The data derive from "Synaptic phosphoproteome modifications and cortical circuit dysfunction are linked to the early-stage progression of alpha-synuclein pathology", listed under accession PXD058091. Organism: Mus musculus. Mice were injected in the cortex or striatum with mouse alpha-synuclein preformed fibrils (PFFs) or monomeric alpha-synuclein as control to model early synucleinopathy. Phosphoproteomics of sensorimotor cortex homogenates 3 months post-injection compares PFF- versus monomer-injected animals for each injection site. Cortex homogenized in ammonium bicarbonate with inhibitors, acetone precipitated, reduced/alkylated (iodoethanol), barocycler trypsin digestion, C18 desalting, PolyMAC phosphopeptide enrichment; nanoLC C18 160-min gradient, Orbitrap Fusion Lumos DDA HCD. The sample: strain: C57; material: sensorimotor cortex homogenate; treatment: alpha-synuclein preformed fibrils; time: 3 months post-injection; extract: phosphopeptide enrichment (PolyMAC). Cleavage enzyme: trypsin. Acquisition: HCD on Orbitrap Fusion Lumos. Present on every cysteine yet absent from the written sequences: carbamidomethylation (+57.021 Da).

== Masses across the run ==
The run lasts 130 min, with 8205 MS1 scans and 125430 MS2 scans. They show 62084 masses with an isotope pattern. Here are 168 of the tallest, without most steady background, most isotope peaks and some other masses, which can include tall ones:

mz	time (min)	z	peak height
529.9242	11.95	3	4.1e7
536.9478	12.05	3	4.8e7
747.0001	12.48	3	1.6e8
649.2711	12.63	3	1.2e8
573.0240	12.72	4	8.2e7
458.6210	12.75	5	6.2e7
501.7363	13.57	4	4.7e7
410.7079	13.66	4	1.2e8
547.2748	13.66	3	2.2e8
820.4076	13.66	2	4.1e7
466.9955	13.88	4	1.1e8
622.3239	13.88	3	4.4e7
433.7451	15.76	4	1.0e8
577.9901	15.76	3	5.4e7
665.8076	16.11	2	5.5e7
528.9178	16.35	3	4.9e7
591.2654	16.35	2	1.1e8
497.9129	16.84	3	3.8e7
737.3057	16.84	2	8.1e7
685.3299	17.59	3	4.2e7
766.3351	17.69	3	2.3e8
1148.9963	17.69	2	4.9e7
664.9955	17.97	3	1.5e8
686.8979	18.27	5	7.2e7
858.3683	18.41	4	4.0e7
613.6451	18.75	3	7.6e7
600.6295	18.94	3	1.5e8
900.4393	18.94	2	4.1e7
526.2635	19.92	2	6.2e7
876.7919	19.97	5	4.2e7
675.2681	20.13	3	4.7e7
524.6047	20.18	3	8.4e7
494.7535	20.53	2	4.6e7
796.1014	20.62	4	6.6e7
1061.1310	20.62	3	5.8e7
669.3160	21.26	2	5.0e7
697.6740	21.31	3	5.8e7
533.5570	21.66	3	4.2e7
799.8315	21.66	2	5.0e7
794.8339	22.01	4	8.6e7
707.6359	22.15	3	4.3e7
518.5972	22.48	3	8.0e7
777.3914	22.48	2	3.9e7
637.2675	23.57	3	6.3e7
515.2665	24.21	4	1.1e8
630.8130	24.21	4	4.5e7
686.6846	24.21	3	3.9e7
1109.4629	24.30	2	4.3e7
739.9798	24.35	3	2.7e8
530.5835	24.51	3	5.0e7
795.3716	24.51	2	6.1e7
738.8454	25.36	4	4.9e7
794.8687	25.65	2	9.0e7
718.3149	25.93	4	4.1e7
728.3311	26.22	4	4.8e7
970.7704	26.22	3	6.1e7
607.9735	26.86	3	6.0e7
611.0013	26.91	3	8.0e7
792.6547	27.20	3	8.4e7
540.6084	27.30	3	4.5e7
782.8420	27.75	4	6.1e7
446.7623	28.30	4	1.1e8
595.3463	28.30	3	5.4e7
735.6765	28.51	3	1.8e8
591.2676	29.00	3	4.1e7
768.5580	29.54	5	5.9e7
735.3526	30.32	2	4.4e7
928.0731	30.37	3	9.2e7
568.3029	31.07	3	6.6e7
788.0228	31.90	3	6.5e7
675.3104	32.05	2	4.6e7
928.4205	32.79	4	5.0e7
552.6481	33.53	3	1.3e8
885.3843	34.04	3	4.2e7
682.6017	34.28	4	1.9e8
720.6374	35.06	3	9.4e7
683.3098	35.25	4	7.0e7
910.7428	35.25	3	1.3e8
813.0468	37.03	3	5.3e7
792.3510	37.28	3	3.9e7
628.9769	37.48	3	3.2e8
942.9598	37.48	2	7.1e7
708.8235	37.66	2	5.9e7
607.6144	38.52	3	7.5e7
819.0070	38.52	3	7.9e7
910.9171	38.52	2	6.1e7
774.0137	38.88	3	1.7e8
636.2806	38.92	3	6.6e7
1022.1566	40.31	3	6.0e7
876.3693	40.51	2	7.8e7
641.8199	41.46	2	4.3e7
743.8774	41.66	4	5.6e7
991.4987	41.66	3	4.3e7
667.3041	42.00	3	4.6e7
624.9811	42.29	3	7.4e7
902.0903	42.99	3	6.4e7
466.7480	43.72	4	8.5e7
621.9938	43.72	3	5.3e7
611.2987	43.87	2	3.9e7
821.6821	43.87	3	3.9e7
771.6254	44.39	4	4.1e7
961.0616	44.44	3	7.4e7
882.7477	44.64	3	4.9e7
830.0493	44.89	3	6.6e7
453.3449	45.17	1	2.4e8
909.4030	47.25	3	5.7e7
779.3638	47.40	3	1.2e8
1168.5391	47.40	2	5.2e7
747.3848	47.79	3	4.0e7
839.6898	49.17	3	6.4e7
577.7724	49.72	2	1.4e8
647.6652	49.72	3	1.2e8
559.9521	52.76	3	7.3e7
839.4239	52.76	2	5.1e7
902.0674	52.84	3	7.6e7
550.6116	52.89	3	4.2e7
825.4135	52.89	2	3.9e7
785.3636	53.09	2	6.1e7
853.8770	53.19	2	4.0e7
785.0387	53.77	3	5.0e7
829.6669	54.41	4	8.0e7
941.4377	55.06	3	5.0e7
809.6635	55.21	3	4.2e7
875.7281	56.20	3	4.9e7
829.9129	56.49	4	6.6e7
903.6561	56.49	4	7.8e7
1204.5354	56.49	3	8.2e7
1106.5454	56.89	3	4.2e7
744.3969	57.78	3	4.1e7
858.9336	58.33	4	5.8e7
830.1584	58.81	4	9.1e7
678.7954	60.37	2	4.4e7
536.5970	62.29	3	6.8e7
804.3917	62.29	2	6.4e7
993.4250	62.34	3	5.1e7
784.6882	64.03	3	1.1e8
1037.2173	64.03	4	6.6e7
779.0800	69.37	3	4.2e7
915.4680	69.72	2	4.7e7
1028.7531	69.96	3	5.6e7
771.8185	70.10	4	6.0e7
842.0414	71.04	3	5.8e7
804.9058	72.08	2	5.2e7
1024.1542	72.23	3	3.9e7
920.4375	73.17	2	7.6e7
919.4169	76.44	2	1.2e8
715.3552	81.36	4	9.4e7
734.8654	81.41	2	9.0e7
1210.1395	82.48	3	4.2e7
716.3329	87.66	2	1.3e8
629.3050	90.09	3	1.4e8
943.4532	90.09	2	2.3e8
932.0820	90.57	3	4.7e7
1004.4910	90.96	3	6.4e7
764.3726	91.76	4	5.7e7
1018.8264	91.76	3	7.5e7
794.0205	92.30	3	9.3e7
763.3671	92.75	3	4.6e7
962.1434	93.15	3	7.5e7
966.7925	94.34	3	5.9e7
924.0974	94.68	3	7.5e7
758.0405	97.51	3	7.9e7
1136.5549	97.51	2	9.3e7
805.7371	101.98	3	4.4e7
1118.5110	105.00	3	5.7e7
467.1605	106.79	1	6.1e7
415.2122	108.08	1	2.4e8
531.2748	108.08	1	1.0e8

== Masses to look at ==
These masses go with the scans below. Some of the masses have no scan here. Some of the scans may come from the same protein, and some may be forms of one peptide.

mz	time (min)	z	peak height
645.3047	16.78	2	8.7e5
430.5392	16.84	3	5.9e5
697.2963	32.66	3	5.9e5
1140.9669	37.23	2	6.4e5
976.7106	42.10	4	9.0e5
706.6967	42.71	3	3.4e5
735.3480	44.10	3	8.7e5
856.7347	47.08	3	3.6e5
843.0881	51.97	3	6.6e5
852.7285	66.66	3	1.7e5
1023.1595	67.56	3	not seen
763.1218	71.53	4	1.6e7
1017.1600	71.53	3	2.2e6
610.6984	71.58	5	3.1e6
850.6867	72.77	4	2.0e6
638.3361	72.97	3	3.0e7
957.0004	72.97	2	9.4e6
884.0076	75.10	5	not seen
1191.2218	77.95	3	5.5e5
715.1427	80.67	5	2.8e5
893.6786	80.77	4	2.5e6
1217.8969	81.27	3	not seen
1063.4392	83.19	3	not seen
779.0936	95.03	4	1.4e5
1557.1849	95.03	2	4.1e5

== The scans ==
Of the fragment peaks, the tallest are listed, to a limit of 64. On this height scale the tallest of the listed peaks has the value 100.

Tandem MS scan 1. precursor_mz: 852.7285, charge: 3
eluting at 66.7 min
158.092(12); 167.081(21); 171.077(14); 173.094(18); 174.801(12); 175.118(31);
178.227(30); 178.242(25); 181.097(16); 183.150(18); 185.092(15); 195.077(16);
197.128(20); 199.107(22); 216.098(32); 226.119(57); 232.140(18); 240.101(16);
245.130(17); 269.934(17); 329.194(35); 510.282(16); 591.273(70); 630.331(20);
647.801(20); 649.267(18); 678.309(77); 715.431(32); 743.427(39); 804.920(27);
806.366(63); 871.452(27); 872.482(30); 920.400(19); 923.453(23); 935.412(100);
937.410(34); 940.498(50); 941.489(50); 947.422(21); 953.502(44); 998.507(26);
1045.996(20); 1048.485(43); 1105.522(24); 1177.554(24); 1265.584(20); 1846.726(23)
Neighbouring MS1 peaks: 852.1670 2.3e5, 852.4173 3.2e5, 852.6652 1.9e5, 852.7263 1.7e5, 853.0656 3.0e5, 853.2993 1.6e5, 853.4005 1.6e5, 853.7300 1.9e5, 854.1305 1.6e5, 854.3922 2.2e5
Explained peaks: 175.118 -> y1 +R, 232.140 -> y2 +G, 591.273 -> y5 +PMM, 678.309 -> y6 +S, 806.366 -> y7 +Q, 935.412 -> y8 +E, 1048.485 -> y9 +I, 173.094 -> b2 +TA, 329.194 -> b3 +R, 630.331 -> b6 +PFG, 743.427 -> b7 +I, 158.092 -> y1-17, 940.498 -> b9-98, 715.431 -> a7, 167.081 -> int(SP-18), 185.092 -> int(SP), 216.098 -> int(SQ), 245.130 -> int(PF)
Proposed peptide: TARPFGIQS(+79.97)PGTSQIEQSPMMGR
Confidence in the match: fairly confident
Lower-ranked matches: TARPFGIQSPGTS(+79.97)QIEQSPMMGR - doubtful; TARPFGIQSPGT(+79.97)SQIEQSPMMGR - doubtful

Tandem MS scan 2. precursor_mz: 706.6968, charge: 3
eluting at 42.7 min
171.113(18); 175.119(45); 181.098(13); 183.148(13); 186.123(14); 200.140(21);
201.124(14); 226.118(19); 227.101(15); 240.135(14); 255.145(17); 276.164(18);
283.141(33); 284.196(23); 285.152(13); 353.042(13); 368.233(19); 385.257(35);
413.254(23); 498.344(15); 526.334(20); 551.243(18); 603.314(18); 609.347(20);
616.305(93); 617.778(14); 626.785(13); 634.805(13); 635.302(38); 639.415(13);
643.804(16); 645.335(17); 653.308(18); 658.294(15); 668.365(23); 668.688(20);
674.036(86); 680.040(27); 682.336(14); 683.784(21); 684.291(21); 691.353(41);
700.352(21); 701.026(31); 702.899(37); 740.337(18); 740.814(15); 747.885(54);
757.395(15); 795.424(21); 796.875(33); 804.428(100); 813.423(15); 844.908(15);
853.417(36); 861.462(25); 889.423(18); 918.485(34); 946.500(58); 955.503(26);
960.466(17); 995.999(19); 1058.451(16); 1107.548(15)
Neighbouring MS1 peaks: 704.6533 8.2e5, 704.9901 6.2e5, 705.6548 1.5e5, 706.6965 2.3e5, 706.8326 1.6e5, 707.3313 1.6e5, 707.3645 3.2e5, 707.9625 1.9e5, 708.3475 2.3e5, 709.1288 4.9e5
Explained peaks: 175.119 -> y1 +R, 276.164 -> y2 +T, 616.305 -> y5 +PEN, 683.784 -> y11(2+), 740.337 -> y12(2+) +I, 796.875 -> y13(2+) +L, 853.417 -> y14(2+) +I, 186.123 -> b2 +KG, 413.254 -> b4 +NI, 526.334 -> b5 +I, 639.415 -> b6 +L, 634.805 -> y11-98(2+), 691.353 -> y12-98(2+), 747.885 -> y13-98(2+), 804.428 -> y14-98(2+), 844.908 -> y14-17(2+), 946.500 -> y17-98(2+), 283.141 -> b3-17, 702.899 -> b13-98(2+), 385.257 -> a4, 674.036 -> precursor-98(3+), 701.026 -> precursor-17(3+), 227.101 -> int(PE), 684.291 -> y11(2+) isotope
Proposed peptide: KGNIILIPERSNS(+79.97)PENTR
Confidence in the match: fairly confident
Lower-ranked matches: KGNIILIPERS(+79.97)NSPENTR - doubtful

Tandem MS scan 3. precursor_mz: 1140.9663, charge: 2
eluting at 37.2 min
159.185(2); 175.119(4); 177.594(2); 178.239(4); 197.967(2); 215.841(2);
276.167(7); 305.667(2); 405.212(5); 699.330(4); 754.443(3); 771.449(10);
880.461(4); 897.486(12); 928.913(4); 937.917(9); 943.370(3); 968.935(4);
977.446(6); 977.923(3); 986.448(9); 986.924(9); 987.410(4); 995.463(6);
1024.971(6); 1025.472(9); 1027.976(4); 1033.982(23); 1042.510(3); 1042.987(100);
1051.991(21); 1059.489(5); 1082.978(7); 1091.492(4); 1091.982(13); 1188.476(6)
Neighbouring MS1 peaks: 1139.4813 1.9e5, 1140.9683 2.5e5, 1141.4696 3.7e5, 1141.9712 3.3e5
Explained peaks: 175.119 -> y1 +R, 276.167 -> y2 +T, 405.212 -> y3 +E, 771.449 -> y6 +PLR, 995.463 -> y8 +GS(+79.97), 897.486 -> y8-98, 1188.476 -> b12-98, 1091.982 -> precursor-98(2+)
Proposed peptide: LPS(+79.97)SSSEMGSQDGS(+79.97)PLRETR
Confidence in the match: doubtful
Lower-ranked matches: LPSS(+79.97)SSEMGSQDGS(+79.97)PLRETR - doubtful; LPSSS(+79.97)SEMGSQDGS(+79.97)PLRETR - doubtful; LPSSSS(+79.97)EMGSQDGS(+79.97)PLRETR - doubtful

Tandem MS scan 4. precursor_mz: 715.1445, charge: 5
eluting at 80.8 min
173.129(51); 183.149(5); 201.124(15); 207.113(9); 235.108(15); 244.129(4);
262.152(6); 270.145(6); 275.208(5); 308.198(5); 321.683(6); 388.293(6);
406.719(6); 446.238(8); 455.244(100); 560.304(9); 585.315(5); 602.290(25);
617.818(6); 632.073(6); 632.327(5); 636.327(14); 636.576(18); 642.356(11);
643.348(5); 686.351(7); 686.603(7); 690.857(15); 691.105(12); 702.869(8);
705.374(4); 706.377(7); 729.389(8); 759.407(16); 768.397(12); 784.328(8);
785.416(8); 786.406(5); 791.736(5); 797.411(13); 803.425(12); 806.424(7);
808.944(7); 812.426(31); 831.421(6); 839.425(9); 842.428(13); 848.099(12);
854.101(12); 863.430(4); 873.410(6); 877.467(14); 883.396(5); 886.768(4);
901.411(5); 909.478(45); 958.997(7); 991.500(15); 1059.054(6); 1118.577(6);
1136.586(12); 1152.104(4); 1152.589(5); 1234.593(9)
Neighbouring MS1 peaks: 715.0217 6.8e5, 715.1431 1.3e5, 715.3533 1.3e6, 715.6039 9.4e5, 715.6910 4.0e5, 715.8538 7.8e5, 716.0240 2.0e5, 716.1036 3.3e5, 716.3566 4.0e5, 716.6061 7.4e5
Explained peaks: 262.152 -> y2 +SR, 446.238 -> y4 +SP, 642.356 -> y6 +PV, 321.683 -> y6(2+), 729.389 -> y7 +S
Proposed peptide: SS(+79.97)PGLYTAPVQDSLQPTAVSPTYSSDISPVSPSR
Confidence in the match: doubtful
Lower-ranked matches: SSPGLYTAPVQDSLQPTAVSPTY(+79.97)SSDISPVSPSR - doubtful; SSPGLY(+79.97)TAPVQDSLQPTAVSPTYSSDISPVSPSR - doubtful; S(+79.97)SPGLYTAPVQDSLQPTAVSPTYSSDISPVSPSR - doubtful

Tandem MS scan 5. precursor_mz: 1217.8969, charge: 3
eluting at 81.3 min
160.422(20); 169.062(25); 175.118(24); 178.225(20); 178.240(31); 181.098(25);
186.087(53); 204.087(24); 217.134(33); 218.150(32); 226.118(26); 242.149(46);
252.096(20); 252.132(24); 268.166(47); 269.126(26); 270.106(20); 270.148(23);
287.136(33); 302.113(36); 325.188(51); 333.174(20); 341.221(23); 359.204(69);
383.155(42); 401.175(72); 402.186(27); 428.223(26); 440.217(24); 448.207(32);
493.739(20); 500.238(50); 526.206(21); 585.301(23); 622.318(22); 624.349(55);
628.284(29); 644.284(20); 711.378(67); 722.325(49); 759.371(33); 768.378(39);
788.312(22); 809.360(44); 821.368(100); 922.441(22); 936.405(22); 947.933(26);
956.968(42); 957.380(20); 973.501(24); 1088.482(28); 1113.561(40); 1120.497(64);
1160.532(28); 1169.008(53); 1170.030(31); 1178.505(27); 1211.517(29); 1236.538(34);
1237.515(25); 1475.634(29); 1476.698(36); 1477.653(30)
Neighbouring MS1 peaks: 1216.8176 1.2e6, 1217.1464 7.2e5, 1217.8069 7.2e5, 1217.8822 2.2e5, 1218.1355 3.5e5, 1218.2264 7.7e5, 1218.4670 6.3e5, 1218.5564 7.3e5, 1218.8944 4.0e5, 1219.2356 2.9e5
Explained peaks: 175.118 -> y1 +R, 359.204 -> y3 +PS, 526.206 -> y4 +S(+79.97), 722.325 -> y6 +PV, 809.360 -> y7 +S, 922.441 -> y8 +I, 1211.517 -> y11 +SSD, 1475.634 -> y13 +TY, 973.501 -> b10, 428.223 -> y4-98, 624.349 -> y6-98, 711.378 -> y7-98, 1113.561 -> y11-98, 821.368 -> y15-98(2+), 759.371 -> b8-18, 268.166 -> int(PGL), 325.188 -> int(PVQ), 440.217 -> int(PVQD)
Proposed peptide: SSPGLYTAPVQDSLQPTAVS(+79.97)PTYSSDISPVS(+79.97)PSR
Confidence in the match: leaning
Lower-ranked matches: SSPGLYTAPVQDSLQPTAVSPTY(+79.97)SSDISPVS(+79.97)PSR - doubtful

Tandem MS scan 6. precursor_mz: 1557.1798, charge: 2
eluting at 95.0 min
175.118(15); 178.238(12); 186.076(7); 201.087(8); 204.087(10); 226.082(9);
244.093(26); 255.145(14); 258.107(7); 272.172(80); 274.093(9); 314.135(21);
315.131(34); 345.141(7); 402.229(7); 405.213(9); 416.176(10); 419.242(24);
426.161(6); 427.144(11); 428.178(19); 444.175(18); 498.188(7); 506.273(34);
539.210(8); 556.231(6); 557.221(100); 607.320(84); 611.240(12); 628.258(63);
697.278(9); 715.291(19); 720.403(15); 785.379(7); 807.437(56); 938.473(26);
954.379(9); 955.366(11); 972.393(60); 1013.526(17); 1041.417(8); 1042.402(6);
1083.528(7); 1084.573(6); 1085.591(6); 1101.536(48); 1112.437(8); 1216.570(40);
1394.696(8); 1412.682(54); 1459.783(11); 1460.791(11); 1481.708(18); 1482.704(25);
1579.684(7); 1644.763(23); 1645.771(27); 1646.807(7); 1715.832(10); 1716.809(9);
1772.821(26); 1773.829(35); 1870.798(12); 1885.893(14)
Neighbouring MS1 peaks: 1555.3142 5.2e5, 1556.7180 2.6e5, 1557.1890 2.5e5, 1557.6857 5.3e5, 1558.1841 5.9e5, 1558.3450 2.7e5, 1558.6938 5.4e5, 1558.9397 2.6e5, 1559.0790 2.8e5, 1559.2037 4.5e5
Explained peaks: 175.118 -> y1 +R, 272.172 -> y2 +P, 419.242 -> y3 +F, 506.273 -> y4 +S, 607.320 -> y5 +T, 720.403 -> y6 +I, 807.437 -> y7 +S, 938.473 -> y8 +M, 1101.536 -> y9 +Y, 1216.570 -> y10 +D, 1412.682 -> y12 +PV, 1579.684 -> y13 +S(+79.97), 1870.798 -> y16 +GAY, 314.135 -> b3 +(+42.01)-AAE, 428.178 -> b4 +N, 557.221 -> b5 +E, 628.258 -> b6 +A, 715.291 -> b7 +S, 972.393 -> b9 +QE, 255.145 -> y2-17, 1083.528 -> y9-18, 1481.708 -> y13-98, 1644.763 -> y14-98, 1772.821 -> y16-98, 539.210 -> b5-18, 697.278 -> b7-18, 954.379 -> b9-18, 955.366 -> b9-17, 1041.417 -> b10-18, 1042.402 -> b10-17, 1112.437 -> b11-18, 201.087 -> int(AE), 226.082 -> int(EN-18), 244.093 -> int(EN), 258.107 -> int(QE), 315.131 -> int(AEN), 345.141 -> int(SQE), 405.213 -> int(LGAY), 416.176 -> int(EASQ), 444.175 -> int(AENE), 1482.704 -> y13-98 isotope, 1645.771 -> y14-98 isotope, 1773.829 -> y16-98 isotope
Proposed peptide: (+42.01)-AAENEASQESALGAYS(+79.97)PVDYMSITSFPR
Confidence in the match: confident
Lower-ranked matches: none

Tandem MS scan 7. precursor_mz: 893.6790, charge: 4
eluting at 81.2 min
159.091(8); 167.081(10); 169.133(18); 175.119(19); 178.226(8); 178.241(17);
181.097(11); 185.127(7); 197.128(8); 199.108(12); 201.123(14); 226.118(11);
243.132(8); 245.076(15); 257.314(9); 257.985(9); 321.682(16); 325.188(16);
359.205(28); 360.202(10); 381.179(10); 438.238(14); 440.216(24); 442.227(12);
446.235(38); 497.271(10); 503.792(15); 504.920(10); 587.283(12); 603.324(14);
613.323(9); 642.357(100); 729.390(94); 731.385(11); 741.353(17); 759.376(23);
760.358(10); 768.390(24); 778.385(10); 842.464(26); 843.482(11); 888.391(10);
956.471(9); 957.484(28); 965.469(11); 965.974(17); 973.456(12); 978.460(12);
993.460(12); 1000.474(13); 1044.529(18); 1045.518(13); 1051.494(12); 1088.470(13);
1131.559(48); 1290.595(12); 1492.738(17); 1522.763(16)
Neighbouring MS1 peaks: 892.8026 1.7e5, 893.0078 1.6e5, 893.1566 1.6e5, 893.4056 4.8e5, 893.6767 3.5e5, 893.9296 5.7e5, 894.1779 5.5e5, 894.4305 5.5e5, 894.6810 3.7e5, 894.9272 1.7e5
Explained peaks: 175.119 -> y1 +R, 359.205 -> y3 +PS, 446.235 -> y4 +S, 642.357 -> y6 +PV, 321.682 -> y6(2+), 729.390 -> y7 +S, 842.464 -> y8 +I, 957.484 -> y9 +D, 1044.529 -> y10 +S, 1131.559 -> y11 +S, 1492.738 -> y14 +PTY, 442.227 -> b5, 965.469 -> y19-98(2+), 587.283 -> b6-18, 759.376 -> b8-18, 169.133 -> int(PV-28), 181.097 -> int(PT-18), 197.128 -> int(PV), 199.108 -> int(PT), 201.123 -> int(SL), 226.118 -> int(QP), 325.188 -> int(PVQ), 440.216 -> int(PVQD), 965.974 -> y19-98(2+) isotope
Proposed peptide: SSPGLYTAPVQDSLQPTAVS(+79.97)PTYSSDISPVSPSR
Confidence in the match: tentative
Lower-ranked matches: SSPGLYTAPVQDS(+79.97)LQPTAVSPTYSSDISPVSPSR - doubtful; SSPGLYTAPVQDSLQPT(+79.97)AVSPTYSSDISPVSPSR - doubtful

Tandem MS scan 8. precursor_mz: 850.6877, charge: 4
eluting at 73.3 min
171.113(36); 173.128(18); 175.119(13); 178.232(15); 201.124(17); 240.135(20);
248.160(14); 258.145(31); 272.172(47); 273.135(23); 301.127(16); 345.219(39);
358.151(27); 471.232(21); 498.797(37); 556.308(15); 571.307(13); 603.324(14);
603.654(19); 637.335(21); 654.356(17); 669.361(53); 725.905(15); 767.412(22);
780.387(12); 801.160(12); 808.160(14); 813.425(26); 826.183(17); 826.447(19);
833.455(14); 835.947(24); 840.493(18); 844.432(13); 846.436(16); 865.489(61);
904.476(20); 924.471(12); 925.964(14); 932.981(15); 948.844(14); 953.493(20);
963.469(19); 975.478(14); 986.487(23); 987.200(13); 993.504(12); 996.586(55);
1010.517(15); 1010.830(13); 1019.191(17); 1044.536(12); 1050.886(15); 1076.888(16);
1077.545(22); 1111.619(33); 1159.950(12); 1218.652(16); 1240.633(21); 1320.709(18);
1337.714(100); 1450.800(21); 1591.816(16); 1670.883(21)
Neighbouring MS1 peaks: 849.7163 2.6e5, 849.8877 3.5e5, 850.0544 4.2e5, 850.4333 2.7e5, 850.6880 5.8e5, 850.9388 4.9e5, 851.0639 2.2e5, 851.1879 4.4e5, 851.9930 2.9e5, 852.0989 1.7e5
Explained peaks: 248.160 -> y2 +TK, 345.219 -> y3 +P, 571.307 -> y5 +PE, 840.493 -> y7 +LR, 996.586 -> y9 +GV, 498.797 -> y9(2+), 1111.619 -> y10 +N(+0.98), 556.308 -> y10(2+), 1240.633 -> y11 +E, 1337.714 -> y12 +P, 669.361 -> y12(2+), 1450.800 -> y13 +L, 725.905 -> y13(2+), 1670.883 -> y15 +GY, 835.947 -> y15(2+), 904.476 -> y16(2+) +H, 603.324 -> y16(3+), 1218.652 -> y22(2+), 846.436 -> y23(3+) +T, 1076.888 -> y29(3+), 171.113 -> b2 +VA, 258.145 -> b3 +S, 963.469 -> b9, 1591.816 -> b15, 1320.709 -> y12-17, 1077.545 -> y19-17(2+), 240.135 -> b3-18, 865.489 -> b9-98, 925.964 -> b18-98(2+), 173.128 -> int(SL-28), 201.124 -> int(SL), 358.151 -> int(YHG), 603.654 -> y16(3+) isotope
Proposed peptide: VASLS(+79.97)PARTPPASLYHGYLPEN(+0.98)GVLRPEPTK at M+1
Confidence in the match: fairly confident
Lower-ranked matches: none

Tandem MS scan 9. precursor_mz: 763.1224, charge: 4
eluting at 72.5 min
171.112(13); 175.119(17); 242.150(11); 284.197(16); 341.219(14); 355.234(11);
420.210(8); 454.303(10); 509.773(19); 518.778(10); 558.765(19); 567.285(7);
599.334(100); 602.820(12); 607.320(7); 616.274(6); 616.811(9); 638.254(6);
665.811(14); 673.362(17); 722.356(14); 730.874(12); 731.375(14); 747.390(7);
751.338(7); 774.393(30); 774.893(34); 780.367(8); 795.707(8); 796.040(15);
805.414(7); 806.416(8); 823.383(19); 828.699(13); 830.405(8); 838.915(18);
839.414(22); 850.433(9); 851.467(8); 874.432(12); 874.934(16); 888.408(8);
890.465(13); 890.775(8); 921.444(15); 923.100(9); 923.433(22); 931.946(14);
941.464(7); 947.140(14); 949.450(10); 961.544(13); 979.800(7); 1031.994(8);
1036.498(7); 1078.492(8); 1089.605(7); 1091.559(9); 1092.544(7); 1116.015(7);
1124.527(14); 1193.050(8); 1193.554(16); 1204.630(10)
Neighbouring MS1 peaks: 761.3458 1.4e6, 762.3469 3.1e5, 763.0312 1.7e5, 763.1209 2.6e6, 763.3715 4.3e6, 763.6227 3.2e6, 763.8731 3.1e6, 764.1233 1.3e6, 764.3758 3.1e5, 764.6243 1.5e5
Explained peaks: 175.119 -> y1 +R, 599.334 -> y5, 558.765 -> y9(2+), 616.274 -> y10(2+) +D, 665.811 -> y11(2+) +V, 722.356 -> y12(2+) +L, 823.383 -> y14(2+) +SD, 171.112 -> b2 +LG, 284.197 -> b3 +I, 355.234 -> b4 +A, 454.303 -> b5 +V, 961.544 -> b10, 1089.605 -> b11 +Q, 1204.630 -> b12 +D, 602.820 -> b12(2+), 805.414 -> y7-98, 509.773 -> y9-98(2+), 567.285 -> y10-98(2+), 616.811 -> y11-98(2+), 673.362 -> y12-98(2+), 730.874 -> y13-98(2+), 774.393 -> y14-98(2+), 838.915 -> y15-98(2+), 874.432 -> y16-98(2+), 931.946 -> y17-98(2+), 1124.527 -> y21-98(2+), 1193.050 -> y22-98(2+), 242.150 -> int(GIA), 341.219 -> int(GIAV), 731.375 -> y13-98(2+) isotope, 774.893 -> y14-98(2+) isotope, 839.414 -> y15-98(2+) isotope, 874.934 -> y16-98(2+) isotope, 1193.554 -> y22-98(2+) isotope
Proposed peptide: LGIAVIHGEAQDAESDLVDGRHS(+79.97)PPMVR
Confidence in the match: confident
Lower-ranked matches: none

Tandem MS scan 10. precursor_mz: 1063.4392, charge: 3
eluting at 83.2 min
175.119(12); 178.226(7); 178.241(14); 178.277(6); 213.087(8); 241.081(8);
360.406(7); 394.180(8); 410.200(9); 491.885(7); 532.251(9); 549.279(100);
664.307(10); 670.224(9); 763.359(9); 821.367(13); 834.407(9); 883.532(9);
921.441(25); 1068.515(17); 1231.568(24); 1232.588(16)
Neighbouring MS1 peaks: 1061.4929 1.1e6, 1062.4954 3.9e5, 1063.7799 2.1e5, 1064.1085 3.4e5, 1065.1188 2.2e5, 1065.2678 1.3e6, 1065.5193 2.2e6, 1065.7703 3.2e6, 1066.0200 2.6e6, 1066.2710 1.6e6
Explained peaks: 175.119 -> y1 +R, 549.279 -> y4 +PNY, 664.307 -> y5 +D, 763.359 -> y6 +V, 834.407 -> y7 +A, 921.441 -> y8 +S, 1068.515 -> y9 +F, 1231.568 -> y10 +Y, 532.251 -> y4-17, 670.224 -> b12-18(2+), 213.087 -> int(DP)
Proposed peptide: S(+79.97)AVHYDEDSGSEEETLQYFSAVDPNYR
Confidence in the match: doubtful
Lower-ranked matches: SAVHYDEDS(+79.97)GSEEETLQYFSAVDPNYR - doubtful; SAVHYDEDSGS(+79.97)EEETLQYFSAVDPNYR - doubtful; SAVHYDEDSGSEEET(+79.97)LQYFSAVDPNYR - doubtful

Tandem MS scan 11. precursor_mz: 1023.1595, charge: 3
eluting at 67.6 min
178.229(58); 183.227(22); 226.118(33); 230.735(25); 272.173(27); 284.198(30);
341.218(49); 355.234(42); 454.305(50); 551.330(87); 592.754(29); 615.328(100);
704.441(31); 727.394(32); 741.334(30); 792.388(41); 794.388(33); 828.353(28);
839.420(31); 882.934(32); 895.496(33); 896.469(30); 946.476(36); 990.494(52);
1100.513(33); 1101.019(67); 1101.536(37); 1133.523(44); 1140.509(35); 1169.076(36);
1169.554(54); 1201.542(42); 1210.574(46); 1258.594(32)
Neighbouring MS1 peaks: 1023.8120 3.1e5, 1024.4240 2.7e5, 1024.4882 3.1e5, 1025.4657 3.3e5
Explained peaks: 615.328 -> y5, 839.420 -> y7 +HS, 284.198 -> b3 +LGI, 355.234 -> b4 +A, 454.305 -> b5 +V, 704.441 -> b7 +IH, 551.330 -> y5-64, 341.218 -> int(GIAV)
Proposed peptide: LGIAVIHGEAQDAES(+79.97)DLVDGRHSPPM(+15.99)VR at M+2
Confidence in the match: doubtful
Lower-ranked matches: LGIAVIHGEAQDAESDLVDGRHS(+79.97)PPM(+15.99)VR at M+2 - doubtful; LGIAVIHGEAQ(+0.98)DAES(+79.97)DLVDGRHSPPM(+15.99)VR at M+1 - doubtful

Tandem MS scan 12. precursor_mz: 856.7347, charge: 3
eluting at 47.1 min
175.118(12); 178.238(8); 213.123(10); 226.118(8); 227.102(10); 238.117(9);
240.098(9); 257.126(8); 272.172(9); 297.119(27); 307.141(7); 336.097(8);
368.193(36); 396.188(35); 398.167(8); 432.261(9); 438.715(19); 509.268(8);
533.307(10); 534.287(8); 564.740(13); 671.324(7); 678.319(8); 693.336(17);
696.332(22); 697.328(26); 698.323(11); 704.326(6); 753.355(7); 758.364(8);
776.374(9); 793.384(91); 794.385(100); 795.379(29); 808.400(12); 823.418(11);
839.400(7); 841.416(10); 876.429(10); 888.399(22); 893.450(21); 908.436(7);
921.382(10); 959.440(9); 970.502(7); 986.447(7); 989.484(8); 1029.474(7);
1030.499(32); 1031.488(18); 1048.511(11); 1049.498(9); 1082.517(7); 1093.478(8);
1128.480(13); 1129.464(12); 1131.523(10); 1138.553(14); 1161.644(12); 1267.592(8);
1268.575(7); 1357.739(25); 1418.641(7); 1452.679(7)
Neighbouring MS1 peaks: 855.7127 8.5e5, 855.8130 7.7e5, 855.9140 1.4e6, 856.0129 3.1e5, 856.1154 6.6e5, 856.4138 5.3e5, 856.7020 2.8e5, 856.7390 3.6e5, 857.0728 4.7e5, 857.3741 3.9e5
Explained peaks: 175.118 -> y1 +R, 432.261 -> y4 +GSI, 533.307 -> y5 +T, 693.336 -> y6 +C, 794.385 -> y7 +T, 893.450 -> y8 +V, 1138.553 -> y11 +GST, 1267.592 -> y12 +E, 1452.679 -> y14 +NA, 240.098 -> b2 +(-17.03)-QQ, 297.119 -> b3 +G, 396.188 -> b4 +V, 509.268 -> b5 +L, 776.374 -> y7-18, 876.429 -> y8-17, 438.715 -> y8-17(2+), 793.384 -> b8-98, 368.193 -> a4
Proposed peptide: (-17.03)-QQGVLQSS(+79.97)PKNAEGSTVTCTGSIR
Confidence in the match: leaning
Lower-ranked matches: (-17.03)-QQGVLQS(+79.97)SPKNAEGSTVTCTGSIR - doubtful

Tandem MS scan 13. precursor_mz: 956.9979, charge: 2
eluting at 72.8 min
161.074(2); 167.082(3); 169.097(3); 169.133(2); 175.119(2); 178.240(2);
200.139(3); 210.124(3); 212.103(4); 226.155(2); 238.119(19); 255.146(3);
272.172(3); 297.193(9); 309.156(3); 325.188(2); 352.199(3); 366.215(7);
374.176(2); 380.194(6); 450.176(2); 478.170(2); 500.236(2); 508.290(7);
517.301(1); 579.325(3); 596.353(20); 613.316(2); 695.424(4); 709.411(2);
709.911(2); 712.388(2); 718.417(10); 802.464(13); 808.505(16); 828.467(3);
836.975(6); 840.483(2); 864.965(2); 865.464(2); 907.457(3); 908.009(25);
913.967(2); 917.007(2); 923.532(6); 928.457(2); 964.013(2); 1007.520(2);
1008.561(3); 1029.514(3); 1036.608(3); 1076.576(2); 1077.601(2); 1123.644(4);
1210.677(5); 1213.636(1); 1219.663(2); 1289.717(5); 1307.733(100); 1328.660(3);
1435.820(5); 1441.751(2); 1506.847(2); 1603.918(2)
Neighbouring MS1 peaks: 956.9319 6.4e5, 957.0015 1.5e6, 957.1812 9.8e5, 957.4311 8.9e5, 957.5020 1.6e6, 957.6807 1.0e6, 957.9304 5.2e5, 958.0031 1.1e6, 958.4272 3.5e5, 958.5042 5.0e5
Explained peaks: 175.119 -> y1 +R, 272.172 -> y2 +P, 596.353 -> y5 +PNL, 695.424 -> y6 +V, 808.505 -> y7 +L, 923.532 -> y8 +D, 1036.608 -> y9 +L, 1123.644 -> y10 +S, 1210.677 -> y11 +S, 1307.733 -> y12 +P, 1435.820 -> y13 +K, 718.417 -> y13(2+), 1603.918 -> y15 +PA, 802.464 -> y15(2+), 478.170 -> b5, 255.146 -> y2-17, 579.325 -> y5-17, 1289.717 -> y12-18, 709.411 -> y13-18(2+), 709.911 -> y13-17(2+), 836.975 -> y16-98(2+), 212.103 -> b3-98, 309.156 -> b4-98, 380.194 -> b5-98, 508.290 -> b6-98, 1007.520 -> b11-98, 1219.663 -> b13-98, 450.176 -> a5, 908.009 -> precursor-98(2+), 169.097 -> int(PA), 200.139 -> int(AK), 226.155 -> int(KP), 297.193 -> int(PAK), 325.188 -> int(PNL), 500.236 -> int(PSSLD), 613.316 -> int(PSSLDL)
Proposed peptide: AAS(+79.97)PAKPSSLDLVPNLPR
Confidence in the match: confident
Lower-ranked matches: none

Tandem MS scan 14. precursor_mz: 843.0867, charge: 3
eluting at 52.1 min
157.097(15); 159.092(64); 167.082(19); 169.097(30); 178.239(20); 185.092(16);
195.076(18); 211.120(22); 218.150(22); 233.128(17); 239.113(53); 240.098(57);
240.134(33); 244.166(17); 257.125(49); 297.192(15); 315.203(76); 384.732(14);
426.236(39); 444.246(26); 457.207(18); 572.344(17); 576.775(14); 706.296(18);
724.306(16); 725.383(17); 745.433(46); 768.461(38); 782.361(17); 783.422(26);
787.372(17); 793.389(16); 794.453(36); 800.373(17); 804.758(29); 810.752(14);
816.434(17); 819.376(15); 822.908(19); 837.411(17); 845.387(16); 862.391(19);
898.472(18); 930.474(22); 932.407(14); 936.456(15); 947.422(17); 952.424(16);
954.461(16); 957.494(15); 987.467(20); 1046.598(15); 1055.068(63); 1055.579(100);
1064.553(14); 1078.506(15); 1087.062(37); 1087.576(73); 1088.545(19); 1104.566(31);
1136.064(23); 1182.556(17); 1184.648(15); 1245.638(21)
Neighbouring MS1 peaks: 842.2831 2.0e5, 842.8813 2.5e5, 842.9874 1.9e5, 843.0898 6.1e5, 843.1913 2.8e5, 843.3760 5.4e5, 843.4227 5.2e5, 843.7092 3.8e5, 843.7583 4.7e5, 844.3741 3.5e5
Explained peaks: 218.150 -> y2 +AK, 315.203 -> y3 +P, 444.246 -> y4 +E, 572.344 -> y5 +K, 768.461 -> y7 +PV, 384.732 -> y7(2+), 1136.064 -> y19(2+), 257.125 -> b2 +QQ, 297.192 -> y3-18, 426.236 -> y4-18, 239.113 -> b2-18, 240.098 -> b2-17, 1182.556 -> b20-17(2+), 837.411 -> precursor-17(3+)
Proposed peptide: QQPYQM(+15.99)RPSLYALS(+79.97)PVKEPAK
Confidence in the match: fairly confident
Lower-ranked matches: none

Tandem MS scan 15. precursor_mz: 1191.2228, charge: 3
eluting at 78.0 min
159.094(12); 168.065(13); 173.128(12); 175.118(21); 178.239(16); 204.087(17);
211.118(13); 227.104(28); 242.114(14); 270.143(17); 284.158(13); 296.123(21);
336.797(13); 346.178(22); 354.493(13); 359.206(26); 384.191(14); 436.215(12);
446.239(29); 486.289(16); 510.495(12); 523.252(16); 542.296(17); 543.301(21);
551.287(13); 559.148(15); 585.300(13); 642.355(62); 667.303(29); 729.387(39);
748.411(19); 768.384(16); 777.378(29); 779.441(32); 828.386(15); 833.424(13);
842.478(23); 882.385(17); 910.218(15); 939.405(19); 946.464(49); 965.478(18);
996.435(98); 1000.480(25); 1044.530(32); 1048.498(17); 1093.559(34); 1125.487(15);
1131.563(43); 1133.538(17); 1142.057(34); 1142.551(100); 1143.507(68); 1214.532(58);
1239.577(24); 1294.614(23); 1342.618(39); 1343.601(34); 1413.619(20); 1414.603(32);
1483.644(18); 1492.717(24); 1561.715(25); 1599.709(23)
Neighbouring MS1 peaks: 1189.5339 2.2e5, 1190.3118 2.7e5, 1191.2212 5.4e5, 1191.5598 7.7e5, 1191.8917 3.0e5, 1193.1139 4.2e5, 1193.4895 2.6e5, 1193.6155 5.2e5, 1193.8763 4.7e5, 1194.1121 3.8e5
Explained peaks: 175.118 -> y1 +R, 359.206 -> y3 +PS, 446.239 -> y4 +S, 642.355 -> y6 +PV, 729.387 -> y7 +S, 842.478 -> y8 +I, 1044.530 -> y10 +SD, 1131.563 -> y11 +S, 1294.614 -> y12 +Y, 1492.717 -> y14 +PT, 777.378 -> b8, 965.478 -> y19-98(2+), 242.114 -> int(SPG), 270.143 -> int(TAP), 284.158 -> int(SPV)
Proposed peptide: SSPGLYTAPVQDSLQPTAVS(+79.97)PTYSSDISPVSPSR
Confidence in the match: leaning
Lower-ranked matches: SSPGLYTAPVQDSLQPT(+79.97)AVSPTYSSDISPVSPSR - doubtful

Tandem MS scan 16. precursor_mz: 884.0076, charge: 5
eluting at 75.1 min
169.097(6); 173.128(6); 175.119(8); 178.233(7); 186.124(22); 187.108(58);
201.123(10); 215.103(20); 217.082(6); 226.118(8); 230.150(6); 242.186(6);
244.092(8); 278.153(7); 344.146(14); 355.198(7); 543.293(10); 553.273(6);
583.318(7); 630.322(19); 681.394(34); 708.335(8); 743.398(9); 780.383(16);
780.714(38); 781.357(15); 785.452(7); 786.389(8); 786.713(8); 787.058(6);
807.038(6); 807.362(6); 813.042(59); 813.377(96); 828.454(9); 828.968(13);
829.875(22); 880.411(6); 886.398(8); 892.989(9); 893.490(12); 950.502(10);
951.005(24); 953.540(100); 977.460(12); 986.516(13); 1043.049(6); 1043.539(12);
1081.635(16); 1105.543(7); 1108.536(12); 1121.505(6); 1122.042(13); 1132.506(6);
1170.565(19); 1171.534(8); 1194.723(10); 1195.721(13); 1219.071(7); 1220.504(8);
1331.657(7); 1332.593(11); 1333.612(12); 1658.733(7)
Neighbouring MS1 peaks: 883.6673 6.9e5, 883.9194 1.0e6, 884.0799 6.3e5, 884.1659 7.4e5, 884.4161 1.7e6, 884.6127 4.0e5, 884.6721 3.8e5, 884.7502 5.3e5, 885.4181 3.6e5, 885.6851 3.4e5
Explained peaks: 278.153 -> y2 +KM, 880.411 -> y8, 977.460 -> y9 +P, 1105.543 -> y10 +K, 553.273 -> y10(2+), 1331.657 -> y12 +PE, 1122.042 -> y20(2+), 215.103 -> b2 +DV, 344.146 -> b3 +E, 187.108 -> a2
Proposed peptide: DVEMGNS(+79.97)VIEENEMKKPYQLIAQDNEPEKPVADSETKM
Confidence in the match: tentative
Lower-ranked matches: DVEMGNSVIEENEMKKPY(+79.97)QLIAQDNEPEKPVADSETKM - doubtful

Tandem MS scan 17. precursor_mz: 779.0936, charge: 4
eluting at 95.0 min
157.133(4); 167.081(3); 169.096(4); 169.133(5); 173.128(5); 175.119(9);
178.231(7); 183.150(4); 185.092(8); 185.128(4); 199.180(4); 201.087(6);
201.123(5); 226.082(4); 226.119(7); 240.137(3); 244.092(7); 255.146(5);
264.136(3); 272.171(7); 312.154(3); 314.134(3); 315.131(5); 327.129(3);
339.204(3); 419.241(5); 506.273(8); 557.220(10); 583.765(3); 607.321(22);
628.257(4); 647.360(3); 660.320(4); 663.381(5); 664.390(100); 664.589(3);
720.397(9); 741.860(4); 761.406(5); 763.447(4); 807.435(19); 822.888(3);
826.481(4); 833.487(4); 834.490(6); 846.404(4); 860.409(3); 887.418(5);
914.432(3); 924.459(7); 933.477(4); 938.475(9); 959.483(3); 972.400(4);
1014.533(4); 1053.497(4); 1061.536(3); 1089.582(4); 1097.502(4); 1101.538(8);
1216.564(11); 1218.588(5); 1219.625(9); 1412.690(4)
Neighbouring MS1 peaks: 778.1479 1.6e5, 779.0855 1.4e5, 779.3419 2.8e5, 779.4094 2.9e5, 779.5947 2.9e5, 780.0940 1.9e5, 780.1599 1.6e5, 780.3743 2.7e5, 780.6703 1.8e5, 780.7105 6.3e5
The same neutral mass as scan 6, at another charge and at about the same time. Shared peaks include that scan's y4, y5, y6, y7, y8, y9, y10 and y12.
Explained peaks: 175.119 -> y1 +R, 272.171 -> y2 +P, 419.241 -> y3 +F, 506.273 -> y4 +S, 607.321 -> y5 +T, 720.397 -> y6 +I, 807.435 -> y7 +S, 938.475 -> y8 +M, 1101.538 -> y9 +Y, 1216.564 -> y10 +D, 1412.690 -> y12 +PV, 185.092 -> b2 +(+42.01)-AA, 314.134 -> b3 +E, 557.220 -> b5 +NE, 628.257 -> b6 +A, 255.146 -> y2-17, 822.888 -> y14-98(2+), 167.081 -> b2-18, 312.154 -> int(PVD), 315.131 -> int(AEN)
Proposed peptide: (+42.01)-AAENEASQESALGAYS(+79.97)PVDYMSITSFPR
Confidence in the match: fairly confident
Lower-ranked matches: none

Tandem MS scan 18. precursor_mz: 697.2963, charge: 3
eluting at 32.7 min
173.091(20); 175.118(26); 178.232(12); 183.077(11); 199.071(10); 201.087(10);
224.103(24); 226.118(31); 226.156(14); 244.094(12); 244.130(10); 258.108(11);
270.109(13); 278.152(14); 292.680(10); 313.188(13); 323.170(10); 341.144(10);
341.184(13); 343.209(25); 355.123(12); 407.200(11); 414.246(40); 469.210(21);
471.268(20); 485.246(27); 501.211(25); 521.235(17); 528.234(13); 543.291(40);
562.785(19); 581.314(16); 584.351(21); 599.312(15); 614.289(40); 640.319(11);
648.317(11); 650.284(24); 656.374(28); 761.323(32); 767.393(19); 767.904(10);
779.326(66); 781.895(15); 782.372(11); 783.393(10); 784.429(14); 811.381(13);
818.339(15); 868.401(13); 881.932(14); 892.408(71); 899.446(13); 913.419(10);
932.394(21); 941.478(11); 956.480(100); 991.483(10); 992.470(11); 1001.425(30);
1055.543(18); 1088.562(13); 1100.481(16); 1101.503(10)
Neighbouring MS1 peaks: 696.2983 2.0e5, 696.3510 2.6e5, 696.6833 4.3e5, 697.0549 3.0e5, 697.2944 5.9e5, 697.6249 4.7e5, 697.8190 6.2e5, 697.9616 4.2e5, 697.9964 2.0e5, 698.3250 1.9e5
Explained peaks: 278.152 -> y2 +MK, 407.200 -> y3 +E, 521.235 -> y4 +N, 650.284 -> y5 +E, 779.326 -> y6 +E, 892.408 -> y7 +I, 991.483 -> y8 +V, 485.246 -> b4, 614.289 -> b5 +E, 761.323 -> b6 +M(+15.99), 818.339 -> b7 +G, 932.394 -> b8 +N, 1001.425 -> b9-98, 501.211 -> b9-98(2+), 1100.481 -> b10-98
Proposed peptide: NRDVEM(+15.99)GNS(+79.97)VIEENEMK
Confidence in the match: fairly confident
Lower-ranked matches: none

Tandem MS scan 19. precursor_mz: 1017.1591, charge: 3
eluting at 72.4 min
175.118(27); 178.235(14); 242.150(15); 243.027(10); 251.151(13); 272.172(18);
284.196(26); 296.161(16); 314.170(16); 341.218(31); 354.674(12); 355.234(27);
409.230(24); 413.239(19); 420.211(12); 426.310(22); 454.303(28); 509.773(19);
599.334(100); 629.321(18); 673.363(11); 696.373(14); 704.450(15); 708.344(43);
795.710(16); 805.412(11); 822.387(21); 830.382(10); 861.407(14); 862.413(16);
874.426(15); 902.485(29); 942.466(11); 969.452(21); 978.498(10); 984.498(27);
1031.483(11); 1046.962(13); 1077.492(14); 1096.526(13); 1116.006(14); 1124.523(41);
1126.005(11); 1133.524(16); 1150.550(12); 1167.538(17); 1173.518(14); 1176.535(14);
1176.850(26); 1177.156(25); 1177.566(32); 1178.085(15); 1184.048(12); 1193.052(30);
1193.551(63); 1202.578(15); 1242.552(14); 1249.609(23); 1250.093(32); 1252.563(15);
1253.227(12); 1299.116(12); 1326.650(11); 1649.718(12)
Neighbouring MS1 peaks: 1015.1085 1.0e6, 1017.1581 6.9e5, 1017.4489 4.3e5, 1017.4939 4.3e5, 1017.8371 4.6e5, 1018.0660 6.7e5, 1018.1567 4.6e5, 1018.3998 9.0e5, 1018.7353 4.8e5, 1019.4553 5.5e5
The same neutral mass as scan 9, at another charge and at about the same time. Recurring here: scan 9's b3, b4, b5, y1 and y5.
Explained peaks: 175.118 -> y1 +R, 599.334 -> y5, 1173.518 -> y21(2+), 284.196 -> b3 +LGI, 355.234 -> b4 +A, 454.303 -> b5 +V, 704.450 -> b7 +IH, 805.412 -> y7-98, 509.773 -> y9-98(2+), 673.363 -> y12-98(2+), 874.426 -> y16-98(2+), 1031.483 -> y19-98(2+), 1124.523 -> y21-98(2+), 1193.052 -> y22-98(2+), 1249.609 -> y23-98(2+), 1299.116 -> y24-98(2+), 426.310 -> a5, 984.498 -> precursor-98(3+), 242.150 -> int(GIA), 341.218 -> int(GIAV), 1193.551 -> y22-98(2+) isotope
Proposed peptide: LGIAVIHGEAQDAESDLVDGRHS(+79.97)PPMVR
Confidence in the match: fairly confident
Lower-ranked matches: none

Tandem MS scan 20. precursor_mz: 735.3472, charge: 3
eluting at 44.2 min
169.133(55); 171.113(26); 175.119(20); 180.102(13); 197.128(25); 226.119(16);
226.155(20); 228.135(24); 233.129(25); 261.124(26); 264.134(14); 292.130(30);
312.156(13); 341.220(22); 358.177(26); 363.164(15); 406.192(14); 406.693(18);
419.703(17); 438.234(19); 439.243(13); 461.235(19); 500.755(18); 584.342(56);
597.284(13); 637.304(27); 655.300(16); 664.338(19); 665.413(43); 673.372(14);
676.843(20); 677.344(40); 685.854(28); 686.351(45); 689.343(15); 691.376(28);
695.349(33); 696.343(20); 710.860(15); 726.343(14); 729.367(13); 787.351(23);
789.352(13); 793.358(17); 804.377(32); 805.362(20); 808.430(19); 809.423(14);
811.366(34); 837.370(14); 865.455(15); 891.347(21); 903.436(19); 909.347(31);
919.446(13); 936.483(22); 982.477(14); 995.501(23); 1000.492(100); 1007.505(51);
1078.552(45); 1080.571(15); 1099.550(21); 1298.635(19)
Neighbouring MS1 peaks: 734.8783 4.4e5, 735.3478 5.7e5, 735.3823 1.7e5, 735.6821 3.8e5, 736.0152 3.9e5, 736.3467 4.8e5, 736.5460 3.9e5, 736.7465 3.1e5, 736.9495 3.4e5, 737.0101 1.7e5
Explained peaks: 461.235 -> y4, 689.343 -> y6 +VE, 804.377 -> y7 +D, 903.436 -> y8 +V, 1000.492 -> y9 +P, 500.755 -> y9(2+), 1099.550 -> y10 +V, 264.134 -> b5(2+), 909.347 -> b8 +S(+79.97)SQ, 787.351 -> y7-17, 982.477 -> y9-18, 811.366 -> b8-98, 891.347 -> b8-18, 406.192 -> b8-98(2+), 1007.505 -> b10-98, 312.156 -> int(PVD)
Proposed peptide: GREPSS(+79.97)SQPVVPVDVEDQAK
Confidence in the match: tentative
Lower-ranked matches: GREPS(+79.97)SSQPVVPVDVEDQAK - doubtful; GREPSSS(+79.97)QPVVPVDVEDQAK - doubtful
Probably co-isolated: VAGYAAQLEQYQK (2+, m/z 734.88): 171.113 -> b2, 228.135 -> b3, 438.234 -> y3, 936.483 -> y7, 1078.552 -> y9, 1298.635 -> y11

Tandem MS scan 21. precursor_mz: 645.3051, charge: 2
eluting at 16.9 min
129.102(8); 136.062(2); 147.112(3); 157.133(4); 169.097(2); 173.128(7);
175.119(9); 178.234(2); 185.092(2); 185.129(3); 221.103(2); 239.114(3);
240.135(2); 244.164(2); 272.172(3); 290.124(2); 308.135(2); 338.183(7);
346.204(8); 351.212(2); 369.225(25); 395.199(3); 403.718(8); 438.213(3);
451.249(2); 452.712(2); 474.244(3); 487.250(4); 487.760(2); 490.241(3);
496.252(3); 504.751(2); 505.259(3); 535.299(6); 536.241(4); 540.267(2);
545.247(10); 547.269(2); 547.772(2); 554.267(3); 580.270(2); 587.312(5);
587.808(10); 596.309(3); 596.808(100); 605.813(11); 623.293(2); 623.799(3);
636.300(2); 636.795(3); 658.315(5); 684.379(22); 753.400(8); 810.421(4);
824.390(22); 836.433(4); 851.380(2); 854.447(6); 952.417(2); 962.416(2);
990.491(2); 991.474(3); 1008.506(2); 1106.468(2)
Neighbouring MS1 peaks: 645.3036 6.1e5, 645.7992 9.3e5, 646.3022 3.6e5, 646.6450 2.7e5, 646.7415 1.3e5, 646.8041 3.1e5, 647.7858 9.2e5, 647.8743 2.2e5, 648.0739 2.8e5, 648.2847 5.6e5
Explained peaks: 175.119 -> y1 +R, 684.379 -> y8, 851.380 -> y9 +S(+79.97), 952.417 -> y10 +T, 545.247 -> y11(2+) +H, 338.183 -> b3 +TVH, 753.400 -> y9-98, 854.447 -> y10-98, 496.252 -> y11-98(2+), 536.241 -> y11-18(2+), 173.128 -> a2, 596.309 -> precursor-98(2+), 636.300 -> precursor-18(2+), 636.795 -> precursor-17(2+)
Proposed peptide: TVHTS(+79.97)PGGGLGAR
Confidence in the match: fairly confident
Lower-ranked matches: none

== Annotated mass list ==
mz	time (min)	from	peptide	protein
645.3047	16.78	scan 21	TVHTS(+79.97)PGGGLGAR	Plppr4
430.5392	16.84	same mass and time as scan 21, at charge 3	TVHTS(+79.97)PGGGLGAR	Plppr4
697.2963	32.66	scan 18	NRDVEM(+15.99)GNS(+79.97)VIEENEMK	Slc1a3
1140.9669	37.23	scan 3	LPS(+79.97)SSSEMGSQDGS(+79.97)PLRETR (only a guess)	Ggt7, if the peptide is right
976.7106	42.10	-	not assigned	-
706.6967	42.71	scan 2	KGNIILIPERSNS(+79.97)PENTR (site uncertain)	Plppr4
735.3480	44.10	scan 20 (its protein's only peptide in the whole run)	GREPSS(+79.97)SQPVVPVDVEDQAK (site uncertain)	Pbxip1 (rests on one peptide)
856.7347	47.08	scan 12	(-17.03)-QQGVLQSS(+79.97)PKNAEGSTVTCTGSIR (site uncertain)	Plppr4
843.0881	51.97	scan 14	QQPYQM(+15.99)RPSLYALS(+79.97)PVKEPAK	Synpo
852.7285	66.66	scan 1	TARPFGIQS(+79.97)PGTSQIEQSPMMGR (site uncertain)	Synpo
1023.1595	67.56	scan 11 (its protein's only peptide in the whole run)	LGIAVIHGEAQDAES(+79.97)DLVDGRHSPPM(+15.99)VR at M+2 (only a guess)	Prpsap2, if the peptide is right (rests on one peptide)
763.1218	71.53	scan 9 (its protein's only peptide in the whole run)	LGIAVIHGEAQDAESDLVDGRHS(+79.97)PPMVR	Prpsap2 (rests on one peptide)
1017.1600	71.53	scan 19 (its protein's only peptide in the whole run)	LGIAVIHGEAQDAESDLVDGRHS(+79.97)PPMVR	Prpsap2 (rests on one peptide)
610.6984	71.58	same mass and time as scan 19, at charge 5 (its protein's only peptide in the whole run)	LGIAVIHGEAQDAESDLVDGRHS(+79.97)PPMVR	Prpsap2 (rests on one peptide)
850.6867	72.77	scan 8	VASLS(+79.97)PARTPPASLYHGYLPEN(+0.98)GVLRPEPTK at M+1	Synpo
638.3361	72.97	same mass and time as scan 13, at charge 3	AAS(+79.97)PAKPSSLDLVPNLPR	Synpo
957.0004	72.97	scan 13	AAS(+79.97)PAKPSSLDLVPNLPR	Synpo
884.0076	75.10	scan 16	DVEMGNS(+79.97)VIEENEMKKPYQLIAQDNEPEKPVADSETKM (only a guess)	Slc1a3, if the peptide is right
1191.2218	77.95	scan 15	SSPGLYTAPVQDSLQPTAVS(+79.97)PTYSSDISPVSPSR (site uncertain)	Synpo
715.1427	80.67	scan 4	SS(+79.97)PGLYTAPVQDSLQPTAVSPTYSSDISPVSPSR (only a guess)	Synpo, if the peptide is right
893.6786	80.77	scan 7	SSPGLYTAPVQDSLQPTAVS(+79.97)PTYSSDISPVSPSR (uncertain)	Synpo, if the peptide is right
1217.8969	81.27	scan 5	SSPGLYTAPVQDSLQPTAVS(+79.97)PTYSSDISPVS(+79.97)PSR (uncertain)	Synpo, if the peptide is right
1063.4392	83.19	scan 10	S(+79.97)AVHYDEDSGSEEETLQYFSAVDPNYR (site uncertain)	Atg2b
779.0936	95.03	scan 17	(+42.01)-AAENEASQESALGAYS(+79.97)PVDYMSITSFPR	Ggt7
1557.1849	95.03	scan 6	(+42.01)-AAENEASQESALGAYS(+79.97)PVDYMSITSFPR	Ggt7

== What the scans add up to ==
- Scans 1, 8, 13, 14 and 15: 5 peptides of Synaptopodin (Synpo, Q8CC35). These scans cover residues 471-493, 761-812, 831-848 and 863-896 of its 929 residues. Scans 4, 5 and 7 may belong here too.
- Scans 2, 12 and 21: 3 peptides of Phospholipid phosphatase-related protein type 4 (Plppr4, Q7TME0). These scans cover residues 33-45, 587-610 and 734-751 of its 766 residues.